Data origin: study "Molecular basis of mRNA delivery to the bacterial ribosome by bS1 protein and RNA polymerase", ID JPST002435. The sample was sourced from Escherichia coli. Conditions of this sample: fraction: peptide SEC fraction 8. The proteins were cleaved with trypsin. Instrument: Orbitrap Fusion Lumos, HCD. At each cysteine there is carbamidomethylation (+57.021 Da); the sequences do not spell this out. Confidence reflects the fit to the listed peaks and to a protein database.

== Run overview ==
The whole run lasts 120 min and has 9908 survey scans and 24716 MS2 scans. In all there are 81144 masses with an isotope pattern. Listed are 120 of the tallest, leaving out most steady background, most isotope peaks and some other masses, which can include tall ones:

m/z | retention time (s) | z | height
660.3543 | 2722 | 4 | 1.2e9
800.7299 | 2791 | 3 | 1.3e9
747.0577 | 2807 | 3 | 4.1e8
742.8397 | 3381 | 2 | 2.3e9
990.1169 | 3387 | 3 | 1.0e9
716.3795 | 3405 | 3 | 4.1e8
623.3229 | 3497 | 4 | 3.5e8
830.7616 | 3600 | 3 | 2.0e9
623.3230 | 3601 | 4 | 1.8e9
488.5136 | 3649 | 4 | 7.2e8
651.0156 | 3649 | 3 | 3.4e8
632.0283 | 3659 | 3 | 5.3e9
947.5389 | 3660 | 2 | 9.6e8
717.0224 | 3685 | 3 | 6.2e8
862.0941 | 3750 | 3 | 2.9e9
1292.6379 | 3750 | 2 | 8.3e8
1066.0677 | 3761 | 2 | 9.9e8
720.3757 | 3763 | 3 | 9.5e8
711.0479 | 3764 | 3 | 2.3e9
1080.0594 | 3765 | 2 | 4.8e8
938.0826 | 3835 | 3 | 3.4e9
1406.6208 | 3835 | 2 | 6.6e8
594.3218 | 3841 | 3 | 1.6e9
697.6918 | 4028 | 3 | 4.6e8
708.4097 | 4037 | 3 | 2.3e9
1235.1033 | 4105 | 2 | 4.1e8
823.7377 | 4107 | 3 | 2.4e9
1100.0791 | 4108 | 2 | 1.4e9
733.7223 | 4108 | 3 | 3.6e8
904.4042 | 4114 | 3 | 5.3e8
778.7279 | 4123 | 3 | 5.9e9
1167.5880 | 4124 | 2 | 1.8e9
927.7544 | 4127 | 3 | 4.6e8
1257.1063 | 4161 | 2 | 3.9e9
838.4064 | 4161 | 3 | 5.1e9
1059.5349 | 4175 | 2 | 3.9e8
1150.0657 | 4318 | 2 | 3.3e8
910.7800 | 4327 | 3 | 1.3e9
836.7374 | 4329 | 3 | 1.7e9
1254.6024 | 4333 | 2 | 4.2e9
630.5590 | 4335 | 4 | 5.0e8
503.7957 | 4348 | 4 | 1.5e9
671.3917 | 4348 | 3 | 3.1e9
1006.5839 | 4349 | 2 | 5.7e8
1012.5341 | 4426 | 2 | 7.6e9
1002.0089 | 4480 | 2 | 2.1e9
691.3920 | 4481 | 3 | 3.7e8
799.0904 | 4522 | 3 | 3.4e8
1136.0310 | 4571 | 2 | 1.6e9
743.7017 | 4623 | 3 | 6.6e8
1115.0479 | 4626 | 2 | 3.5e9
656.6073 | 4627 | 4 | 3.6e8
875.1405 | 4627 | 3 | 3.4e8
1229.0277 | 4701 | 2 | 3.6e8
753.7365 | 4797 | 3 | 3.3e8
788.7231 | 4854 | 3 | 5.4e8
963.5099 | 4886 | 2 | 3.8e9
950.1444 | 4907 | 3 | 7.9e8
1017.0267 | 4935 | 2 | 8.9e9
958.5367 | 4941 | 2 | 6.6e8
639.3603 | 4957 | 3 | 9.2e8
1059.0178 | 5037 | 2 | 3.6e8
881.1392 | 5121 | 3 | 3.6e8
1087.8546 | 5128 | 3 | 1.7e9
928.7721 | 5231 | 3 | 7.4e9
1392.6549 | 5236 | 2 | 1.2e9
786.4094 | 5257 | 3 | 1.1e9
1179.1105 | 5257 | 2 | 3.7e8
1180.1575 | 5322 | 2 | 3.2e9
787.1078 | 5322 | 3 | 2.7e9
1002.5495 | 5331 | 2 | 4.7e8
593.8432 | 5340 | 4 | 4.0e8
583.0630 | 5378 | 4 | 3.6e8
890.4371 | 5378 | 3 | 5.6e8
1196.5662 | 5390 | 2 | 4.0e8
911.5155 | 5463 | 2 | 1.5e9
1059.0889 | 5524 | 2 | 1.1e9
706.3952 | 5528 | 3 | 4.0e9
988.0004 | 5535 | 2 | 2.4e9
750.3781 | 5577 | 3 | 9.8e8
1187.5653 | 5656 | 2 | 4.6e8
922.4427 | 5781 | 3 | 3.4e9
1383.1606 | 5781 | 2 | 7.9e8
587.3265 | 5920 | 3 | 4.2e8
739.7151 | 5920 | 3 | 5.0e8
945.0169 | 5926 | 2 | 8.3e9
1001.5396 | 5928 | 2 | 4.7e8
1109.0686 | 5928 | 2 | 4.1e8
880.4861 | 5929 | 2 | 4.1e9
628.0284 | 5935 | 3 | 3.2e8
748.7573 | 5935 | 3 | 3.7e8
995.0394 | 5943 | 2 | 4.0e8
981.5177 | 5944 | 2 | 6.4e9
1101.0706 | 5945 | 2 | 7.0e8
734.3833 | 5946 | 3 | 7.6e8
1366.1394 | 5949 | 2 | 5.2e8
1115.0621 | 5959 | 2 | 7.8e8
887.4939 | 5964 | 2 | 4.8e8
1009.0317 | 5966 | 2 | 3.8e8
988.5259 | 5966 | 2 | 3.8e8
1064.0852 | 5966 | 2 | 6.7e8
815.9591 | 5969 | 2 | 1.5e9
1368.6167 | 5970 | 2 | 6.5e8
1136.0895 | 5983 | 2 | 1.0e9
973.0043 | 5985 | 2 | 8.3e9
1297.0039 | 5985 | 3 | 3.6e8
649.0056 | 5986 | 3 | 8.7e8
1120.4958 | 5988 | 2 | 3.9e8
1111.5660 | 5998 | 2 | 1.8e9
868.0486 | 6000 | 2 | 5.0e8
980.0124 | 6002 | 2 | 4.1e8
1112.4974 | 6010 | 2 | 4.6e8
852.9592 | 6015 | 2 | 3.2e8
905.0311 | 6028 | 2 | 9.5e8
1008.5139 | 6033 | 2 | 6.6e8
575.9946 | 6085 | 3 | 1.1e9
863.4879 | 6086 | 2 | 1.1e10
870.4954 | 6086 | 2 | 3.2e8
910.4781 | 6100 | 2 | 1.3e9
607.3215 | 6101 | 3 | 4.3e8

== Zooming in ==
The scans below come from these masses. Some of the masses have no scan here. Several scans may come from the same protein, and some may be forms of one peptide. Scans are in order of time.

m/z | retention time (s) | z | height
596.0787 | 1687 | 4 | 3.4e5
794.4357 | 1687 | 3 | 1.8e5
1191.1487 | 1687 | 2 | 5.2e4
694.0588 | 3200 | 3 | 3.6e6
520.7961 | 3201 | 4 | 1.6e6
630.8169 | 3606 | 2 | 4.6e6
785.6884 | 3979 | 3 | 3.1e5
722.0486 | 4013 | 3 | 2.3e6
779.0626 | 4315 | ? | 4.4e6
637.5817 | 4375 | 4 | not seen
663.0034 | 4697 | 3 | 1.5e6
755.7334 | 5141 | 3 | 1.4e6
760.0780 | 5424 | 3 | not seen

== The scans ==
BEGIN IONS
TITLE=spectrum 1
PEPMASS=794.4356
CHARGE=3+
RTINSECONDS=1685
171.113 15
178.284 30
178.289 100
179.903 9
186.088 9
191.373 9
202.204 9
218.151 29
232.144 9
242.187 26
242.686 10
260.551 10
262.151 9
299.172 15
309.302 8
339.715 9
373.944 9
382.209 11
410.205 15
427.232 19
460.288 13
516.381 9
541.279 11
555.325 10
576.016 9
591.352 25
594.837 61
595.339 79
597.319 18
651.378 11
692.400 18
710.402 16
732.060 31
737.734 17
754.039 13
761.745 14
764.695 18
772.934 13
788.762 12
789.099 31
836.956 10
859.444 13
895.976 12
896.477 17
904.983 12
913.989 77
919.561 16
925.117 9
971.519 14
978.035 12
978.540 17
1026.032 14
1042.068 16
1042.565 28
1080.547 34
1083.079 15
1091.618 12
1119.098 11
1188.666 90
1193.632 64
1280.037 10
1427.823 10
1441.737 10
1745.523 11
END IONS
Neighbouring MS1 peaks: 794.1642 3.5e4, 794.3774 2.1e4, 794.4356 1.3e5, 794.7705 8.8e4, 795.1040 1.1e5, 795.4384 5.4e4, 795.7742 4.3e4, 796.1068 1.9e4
Peak assignments: b2 at 171.113 | int. QG at 186.088 | y2 at 218.151 | b3 at 299.172 | b5-NH3 at 410.205 | b5 at 427.232 | y8++ at 460.288 | b6 at 555.325 | y5 at 591.352 | y11++ at 594.837 | y11++ isotope at 595.339 | b13++ at 597.319 | y12++ at 651.378 | y6 at 692.400 | y22+++ at 737.734 | prec-NH3+++ at 788.762 | prec-NH3+++ isotope at 789.099 | y16++ at 836.956 | b19++ at 895.976 | b19++ isotope at 896.477 | y18-H2O++ at 904.983 | y18++ at 913.989 | y8 at 919.561 | y19++ at 978.035 | y19++ isotope at 978.540 | b21++ at 1026.032 | y21++ at 1042.068 | y21++ isotope at 1042.565 | b12 at 1080.547 | y10 at 1091.618 | y11 at 1188.666 | b13 at 1193.632
Putative IDs: {"VAQGAKPGEGGQLPGDKVTPYIAK": "very high, 99%"}
From: Glutamate synthase [NADPH] large chain (gltB, P09831)

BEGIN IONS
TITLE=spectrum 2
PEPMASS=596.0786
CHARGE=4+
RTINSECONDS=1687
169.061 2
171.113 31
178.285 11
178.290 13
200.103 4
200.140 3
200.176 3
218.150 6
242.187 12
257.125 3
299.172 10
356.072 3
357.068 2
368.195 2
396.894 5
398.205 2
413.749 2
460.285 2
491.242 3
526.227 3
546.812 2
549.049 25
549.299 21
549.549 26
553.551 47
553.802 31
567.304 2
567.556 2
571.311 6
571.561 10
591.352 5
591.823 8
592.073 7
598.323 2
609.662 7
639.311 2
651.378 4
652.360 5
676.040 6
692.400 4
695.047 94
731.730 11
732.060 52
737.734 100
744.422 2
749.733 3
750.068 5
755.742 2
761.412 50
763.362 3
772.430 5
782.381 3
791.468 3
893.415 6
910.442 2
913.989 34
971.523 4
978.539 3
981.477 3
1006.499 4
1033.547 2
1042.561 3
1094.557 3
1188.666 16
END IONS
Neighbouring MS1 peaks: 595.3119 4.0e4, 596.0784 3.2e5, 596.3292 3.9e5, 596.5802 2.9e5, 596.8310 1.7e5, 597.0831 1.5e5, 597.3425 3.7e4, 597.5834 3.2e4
Same neutral mass as scan 1, in a different charge state and at about the same time. Shared peaks include scan 1's y2, y5, y6, y8++, y11, y12++, y18++ and y22+++.
Peak assignments: b2 at 171.113 | int. AQ at 200.103 | y2-H2O at 200.140 | y2 at 218.150 | int. AQG at 257.125 | b3 at 299.172 | y11+++ at 396.894 | int. PGDK at 398.205 | y8++ at 460.285 | int. PGEGGQ at 526.227 | y22++++ at 553.551 | y22++++ isotope at 553.802 | y23++++ at 571.311 | y23++++ isotope at 571.561 | y5 at 591.352 | prec-NH3++++ at 591.823 | prec-NH3++++ isotope at 592.073 | int. PGDKVT at 598.323 | y18+++ at 609.662 | y12++ at 651.378 | y19+++ at 652.360 | y20+++ at 676.040 | y6 at 692.400 | y21+++ at 695.047 | y22+++ at 737.734 | y23+++ at 761.412 | y15++ at 772.430 | y7 at 791.468 | y18++ at 913.989 | y21-NH3++ at 1033.547 | y11 at 1188.666
Putative IDs: {"VAQGAKPGEGGQLPGDKVTPYIAK": "very high, 99%"}
From: Glutamate synthase [NADPH] large chain (gltB, P09831)

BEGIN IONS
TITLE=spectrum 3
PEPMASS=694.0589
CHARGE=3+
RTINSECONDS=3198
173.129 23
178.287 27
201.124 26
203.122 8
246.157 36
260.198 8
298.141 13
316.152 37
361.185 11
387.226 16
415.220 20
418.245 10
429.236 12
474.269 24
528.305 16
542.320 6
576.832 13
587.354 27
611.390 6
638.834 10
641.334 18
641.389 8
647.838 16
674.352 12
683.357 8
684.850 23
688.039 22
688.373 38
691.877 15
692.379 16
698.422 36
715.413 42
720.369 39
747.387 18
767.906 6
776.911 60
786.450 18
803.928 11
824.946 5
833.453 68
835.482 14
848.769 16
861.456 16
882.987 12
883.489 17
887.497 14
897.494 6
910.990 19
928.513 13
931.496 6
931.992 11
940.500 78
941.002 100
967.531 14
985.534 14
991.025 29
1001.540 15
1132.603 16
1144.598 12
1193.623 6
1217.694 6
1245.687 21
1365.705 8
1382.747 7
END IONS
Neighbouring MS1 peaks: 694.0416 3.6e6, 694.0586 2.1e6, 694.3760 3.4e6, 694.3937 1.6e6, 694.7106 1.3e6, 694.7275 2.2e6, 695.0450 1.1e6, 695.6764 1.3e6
Peak assignments: y2 at 260.198 | y7++ at 418.245 | y10++ at 576.832 | b5 at 611.390 | b12++ at 691.877 | b12++ isotope at 692.379 | y6 at 698.422 | y7 at 835.482 | b15++ at 861.456 | b16++ at 910.990 | b8 at 928.513 | b17++ at 967.531 | b9 at 985.534 | b10 at 1132.603 | a11 at 1217.694 | b11 at 1245.687 | b12 at 1382.747
Putative IDs: {"RVELITTDGFLHPNQVLK": "very high, 99%"}
From: Pantothenate kinase (coaA, P0A6I5)

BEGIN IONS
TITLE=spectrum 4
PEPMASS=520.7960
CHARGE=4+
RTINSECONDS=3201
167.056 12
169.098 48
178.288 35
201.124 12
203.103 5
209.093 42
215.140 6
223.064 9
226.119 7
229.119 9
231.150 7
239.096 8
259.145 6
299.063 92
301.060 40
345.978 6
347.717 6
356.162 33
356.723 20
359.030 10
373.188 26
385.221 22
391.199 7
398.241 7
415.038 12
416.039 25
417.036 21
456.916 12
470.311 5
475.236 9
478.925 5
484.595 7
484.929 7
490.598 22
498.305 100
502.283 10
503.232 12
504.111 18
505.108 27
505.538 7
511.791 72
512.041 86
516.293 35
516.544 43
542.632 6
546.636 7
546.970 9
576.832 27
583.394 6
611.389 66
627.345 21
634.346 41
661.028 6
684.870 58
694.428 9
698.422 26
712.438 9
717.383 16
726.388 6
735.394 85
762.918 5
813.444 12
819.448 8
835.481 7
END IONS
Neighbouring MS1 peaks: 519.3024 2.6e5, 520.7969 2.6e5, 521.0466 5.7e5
Same neutral mass as scan 3, at another charge and at about the same time. Recurring here: that scan's b5, y6, y7 and y10++.
Peak assignments: int. VE-CO at 201.124 | int. TT at 203.103 | int. IT at 215.140 | int. VE at 229.119 | b6-H2O++ at 347.717 | b6++ at 356.723 | b3 at 385.221 | b7-H2O++ at 398.241 | y12+++ at 456.916 | a4 at 470.311 | y13+++ at 490.598 | b4 at 498.305 | prec-H2O++++ at 516.293 | prec-NH3++++ at 516.544 | y10++ at 576.832 | a5 at 583.394 | b5 at 611.389 | y11++ at 634.346 | y12++ at 684.870 | b6-H2O at 694.428 | y6 at 698.422 | b6 at 712.438 | y13-H2O++ at 726.388 | y13++ at 735.394 | y7 at 835.481
Putative IDs: {"RVELITTDGFLHPNQVLK": "high, 90%"}
From: Pantothenate kinase (coaA, P0A6I5)

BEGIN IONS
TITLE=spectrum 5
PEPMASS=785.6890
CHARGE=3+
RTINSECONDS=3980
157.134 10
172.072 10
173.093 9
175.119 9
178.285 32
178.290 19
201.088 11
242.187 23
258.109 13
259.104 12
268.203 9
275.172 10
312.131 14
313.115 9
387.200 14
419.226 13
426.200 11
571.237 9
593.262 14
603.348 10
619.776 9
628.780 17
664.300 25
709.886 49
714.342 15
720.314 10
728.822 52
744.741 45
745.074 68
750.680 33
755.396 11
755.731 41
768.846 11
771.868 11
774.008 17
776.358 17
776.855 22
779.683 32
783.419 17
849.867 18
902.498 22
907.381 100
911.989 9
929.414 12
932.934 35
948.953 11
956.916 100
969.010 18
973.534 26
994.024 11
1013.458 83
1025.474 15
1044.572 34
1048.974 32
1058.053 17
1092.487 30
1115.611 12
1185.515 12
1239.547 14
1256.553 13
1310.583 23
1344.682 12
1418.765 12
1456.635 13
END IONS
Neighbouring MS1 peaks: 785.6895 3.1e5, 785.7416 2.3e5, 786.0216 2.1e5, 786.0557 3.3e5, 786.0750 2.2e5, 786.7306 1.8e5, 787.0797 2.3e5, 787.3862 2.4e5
Peak assignments: b2 at 172.072 | y1 at 175.119 | b3 at 259.104 | b4-H2O at 312.131 | b4-NH3 at 313.115 | y3 at 387.200 | b5-NH3 at 426.200 | prec-H2O+++ at 779.683 | y13++ at 849.867 | y14++ at 907.381 | y7 at 929.414 | y15++ at 956.916 | y16++ at 1013.458 | y17++ at 1048.974 | y8 at 1092.487 | y9 at 1239.547 | y10 at 1310.583
Putative IDs: {"GNSALVDECVAFYEEHFPDR": "very high, 98%"}
From: DNA polymerase III subunit alpha (dnaE, Q8X8X5)

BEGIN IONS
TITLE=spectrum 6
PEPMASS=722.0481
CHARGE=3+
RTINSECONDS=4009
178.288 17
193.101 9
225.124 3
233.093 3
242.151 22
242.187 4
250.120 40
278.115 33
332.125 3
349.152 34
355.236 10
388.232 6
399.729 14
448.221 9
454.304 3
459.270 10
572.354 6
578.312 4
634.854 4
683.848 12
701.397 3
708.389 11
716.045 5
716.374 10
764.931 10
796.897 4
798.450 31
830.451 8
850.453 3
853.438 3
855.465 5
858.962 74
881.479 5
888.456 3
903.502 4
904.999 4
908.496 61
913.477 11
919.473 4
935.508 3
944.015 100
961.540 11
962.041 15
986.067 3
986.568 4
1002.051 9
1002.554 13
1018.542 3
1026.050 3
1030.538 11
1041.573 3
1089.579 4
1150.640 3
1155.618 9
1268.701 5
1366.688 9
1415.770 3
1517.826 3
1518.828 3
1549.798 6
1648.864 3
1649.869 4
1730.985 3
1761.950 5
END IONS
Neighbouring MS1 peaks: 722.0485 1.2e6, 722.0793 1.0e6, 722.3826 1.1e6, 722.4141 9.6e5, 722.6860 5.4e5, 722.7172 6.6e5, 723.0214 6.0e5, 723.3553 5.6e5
Peak assignments: a2 at 250.120 | b2 at 278.115 | b3-NH3 at 332.125 | b3 at 349.152 | y4 at 388.232 | y8++ at 399.729 | b4 at 448.221 | y5 at 459.270 | y6 at 572.354 | y11++ at 578.312 | y12++ at 634.854 | b12++ at 683.848 | y7 at 701.397 | y13++ at 708.389 | prec-H2O+++ at 716.045 | prec-NH3+++ at 716.374 | y14++ at 764.931 | b14++ at 796.897 | y8 at 798.450 | y15++ at 830.451 | y16-NH3++ at 850.453 | b15++ at 853.438 | y16++ at 858.962 | y17++ at 908.496 | y9 at 913.477 | y18-NH3++ at 935.508 | y18++ at 944.015 | y10 at 1041.573 | y11 at 1155.618 | y12 at 1268.701 | b12 at 1366.688 | y13 at 1415.770
Putative IDs: {"NYAVGMLFLNKDPELAAAAR": "very high, 99%"}
From: Glutamate synthase [NADPH] large chain (gltB, P09831)

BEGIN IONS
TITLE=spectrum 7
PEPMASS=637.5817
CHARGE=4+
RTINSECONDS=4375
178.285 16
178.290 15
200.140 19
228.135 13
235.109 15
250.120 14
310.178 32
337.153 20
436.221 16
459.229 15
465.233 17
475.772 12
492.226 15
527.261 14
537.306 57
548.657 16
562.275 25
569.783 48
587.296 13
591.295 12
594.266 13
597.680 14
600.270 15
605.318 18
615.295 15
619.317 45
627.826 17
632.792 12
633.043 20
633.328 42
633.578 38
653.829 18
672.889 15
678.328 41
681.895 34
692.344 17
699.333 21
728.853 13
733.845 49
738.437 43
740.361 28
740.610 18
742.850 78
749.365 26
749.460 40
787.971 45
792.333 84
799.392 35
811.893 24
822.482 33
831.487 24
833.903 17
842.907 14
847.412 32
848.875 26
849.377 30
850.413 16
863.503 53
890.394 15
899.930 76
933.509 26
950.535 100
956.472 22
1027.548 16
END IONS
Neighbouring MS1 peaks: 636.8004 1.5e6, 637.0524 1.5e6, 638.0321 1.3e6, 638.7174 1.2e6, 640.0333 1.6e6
Peak assignments: int. NL-CO at 200.140 | int. NL at 228.135 | y2 at 310.178 | y8++ at 475.772 | y4 at 537.306 | b14+++ at 562.275 | b9++ at 569.783 | b10++ at 619.317 | prec-NH3++++ at 633.328 | prec-NH3++++ isotope at 633.578 | b11++ at 699.333 | b12-H2O++ at 733.845 | b12++ at 742.850 | y6 at 749.460 | b13++ at 799.392 | b14-H2O++ at 833.903 | b14++ at 842.907 | y7 at 863.503 | b15++ at 899.930 | y8-NH3 at 933.509 | y8 at 950.535 | b16++ at 956.472
Putative IDs: {"RLEADKDFYVCSLSNLVNIYK": "very high, 99%"}
From: Glutamate synthase [NADPH] large chain (gltB, P09831)

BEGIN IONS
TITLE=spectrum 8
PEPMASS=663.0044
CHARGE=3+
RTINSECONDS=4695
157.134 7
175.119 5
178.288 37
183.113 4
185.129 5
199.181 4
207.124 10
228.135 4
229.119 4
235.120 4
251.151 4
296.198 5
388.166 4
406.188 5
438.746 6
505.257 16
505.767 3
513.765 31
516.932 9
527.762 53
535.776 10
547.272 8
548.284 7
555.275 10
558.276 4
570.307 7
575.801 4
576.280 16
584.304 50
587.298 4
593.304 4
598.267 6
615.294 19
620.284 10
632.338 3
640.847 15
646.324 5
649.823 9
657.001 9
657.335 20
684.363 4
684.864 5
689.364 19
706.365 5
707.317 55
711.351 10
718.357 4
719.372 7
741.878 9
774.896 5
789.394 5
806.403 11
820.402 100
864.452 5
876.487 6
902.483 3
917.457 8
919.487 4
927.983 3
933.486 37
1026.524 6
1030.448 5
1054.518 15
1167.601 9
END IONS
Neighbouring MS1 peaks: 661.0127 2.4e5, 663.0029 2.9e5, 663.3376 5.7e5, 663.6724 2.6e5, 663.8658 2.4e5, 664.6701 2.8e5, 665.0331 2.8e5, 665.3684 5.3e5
Peak assignments: y1 at 175.119 | a2 at 183.113 | int. PH-CO at 207.124 | int. LD at 229.119 | int. PH at 235.120 | int. HL at 251.151 | a3 at 296.198 | y3 at 406.188 | y4 at 505.257 | b9++ at 527.762 | y9++ at 535.776 | a5 at 548.284 | y14+++ at 555.275 | b5 at 576.280 | b10++ at 584.304 | y5 at 620.284 | b11-NH3++ at 632.338 | b11++ at 640.847 | y11++ at 649.823 | prec-H2O+++ at 657.001 | prec-H2O+++ isotope at 657.335 | b12++ at 684.363 | b12++ isotope at 684.864 | b6 at 689.364 | y12++ at 706.365 | y6 at 707.317 | b13++ at 741.878 | y13++ at 774.896 | b7 at 820.402 | b8 at 917.457 | y8 at 933.486 | a9 at 1026.524 | b9 at 1054.518 | b10 at 1167.601
Putative IDs: {"[Gln->pyro-Glu]-QVLDHLMPHLLSDVCAR": "very high, 99%"}
From: Bifunctional glutamine synthetase adenylyltransferase/adenylyl-removing enzyme (glnE, P30870)

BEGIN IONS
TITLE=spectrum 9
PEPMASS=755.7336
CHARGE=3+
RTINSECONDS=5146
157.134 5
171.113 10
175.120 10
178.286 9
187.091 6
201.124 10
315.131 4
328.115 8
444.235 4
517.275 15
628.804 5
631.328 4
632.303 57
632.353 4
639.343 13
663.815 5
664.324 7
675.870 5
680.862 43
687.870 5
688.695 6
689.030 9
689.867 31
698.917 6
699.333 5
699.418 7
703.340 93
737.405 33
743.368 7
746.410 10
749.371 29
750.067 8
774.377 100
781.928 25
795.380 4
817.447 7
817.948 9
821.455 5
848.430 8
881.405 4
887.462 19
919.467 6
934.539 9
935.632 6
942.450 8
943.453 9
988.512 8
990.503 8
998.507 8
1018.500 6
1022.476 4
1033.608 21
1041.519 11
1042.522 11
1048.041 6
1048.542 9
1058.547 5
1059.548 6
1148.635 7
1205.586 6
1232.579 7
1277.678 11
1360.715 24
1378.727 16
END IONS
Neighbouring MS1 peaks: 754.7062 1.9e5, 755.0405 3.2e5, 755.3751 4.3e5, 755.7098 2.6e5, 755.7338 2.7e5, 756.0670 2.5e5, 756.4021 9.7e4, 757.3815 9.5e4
Peak assignments: b2 at 171.113 | y1 at 175.120 | int. VT at 201.124 | y8++ at 444.235 | y4 at 517.275 | y5 at 632.303 | b12++ at 639.343 | b13-H2O++ at 680.862 | b13++ at 689.867 | y6 at 703.340 | b14-H2O++ at 737.405 | b14++ at 746.410 | y7 at 774.377 | b15++ at 781.928 | b16++ at 817.447 | b16++ isotope at 817.948 | b8 at 821.455 | y8 at 887.462 | b9 at 934.539 | y9 at 988.512 | y18++ at 998.507 | b10 at 1033.608 | y19++ at 1048.041 | y19++ isotope at 1048.542 | b11 at 1148.635 | y11 at 1232.579 | b12 at 1277.678 | b13-H2O at 1360.715 | b13 at 1378.727
Putative IDs: {"VAVTELAHIVDETLAAN[Deamidated]NLDR": "high, 95%"}
From: Beta-ketoacyl-[acyl-carrier-protein] synthase III (fabH, P0A6R2)

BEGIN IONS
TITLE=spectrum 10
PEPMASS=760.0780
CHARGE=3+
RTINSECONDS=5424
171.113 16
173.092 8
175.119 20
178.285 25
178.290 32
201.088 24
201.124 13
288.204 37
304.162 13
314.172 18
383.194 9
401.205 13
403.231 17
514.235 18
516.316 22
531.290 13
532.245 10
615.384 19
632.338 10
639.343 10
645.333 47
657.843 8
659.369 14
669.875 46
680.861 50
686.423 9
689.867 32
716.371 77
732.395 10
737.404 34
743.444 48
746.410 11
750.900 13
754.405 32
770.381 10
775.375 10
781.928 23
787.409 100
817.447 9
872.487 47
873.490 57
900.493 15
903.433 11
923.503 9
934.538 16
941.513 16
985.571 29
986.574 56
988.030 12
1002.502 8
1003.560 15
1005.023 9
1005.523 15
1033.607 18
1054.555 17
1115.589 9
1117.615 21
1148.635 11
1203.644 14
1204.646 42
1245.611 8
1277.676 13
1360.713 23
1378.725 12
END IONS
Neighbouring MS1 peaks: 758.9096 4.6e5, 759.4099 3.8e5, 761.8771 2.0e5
Peak assignments: no ion series assigned
Putative IDs: no confident match

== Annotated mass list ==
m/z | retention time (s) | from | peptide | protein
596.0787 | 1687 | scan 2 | VAQGAKPGEGGQLPGDKVTPYIAK | gltB
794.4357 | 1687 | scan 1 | VAQGAKPGEGGQLPGDKVTPYIAK | gltB
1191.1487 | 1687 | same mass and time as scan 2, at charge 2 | VAQGAKPGEGGQLPGDKVTPYIAK | gltB
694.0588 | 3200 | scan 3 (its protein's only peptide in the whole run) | RVELITTDGFLHPNQVLK | coaA (rests on one peptide)
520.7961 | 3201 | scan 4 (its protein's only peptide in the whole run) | RVELITTDGFLHPNQVLK | coaA (rests on one peptide)
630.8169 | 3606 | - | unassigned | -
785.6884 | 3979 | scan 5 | GNSALVDECVAFYEEHFPDR | dnaE
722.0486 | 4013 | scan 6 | NYAVGMLFLNKDPELAAAAR | gltB
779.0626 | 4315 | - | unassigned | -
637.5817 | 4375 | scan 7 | RLEADKDFYVCSLSNLVNIYK | gltB
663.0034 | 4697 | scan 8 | [Gln->pyro-Glu]-QVLDHLMPHLLSDVCAR | glnE
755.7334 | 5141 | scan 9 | VAVTELAHIVDETLAAN[Deamidated]NLDR | fabH
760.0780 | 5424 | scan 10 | unassigned | -

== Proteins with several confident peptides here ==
- Scans 1, 2, 6 and 7: 3 peptides of Glutamate synthase [NADPH] large chain (gltB, P09831). These scans cover residues 80-99, 167-187 and 932-955 of its 1486 residues.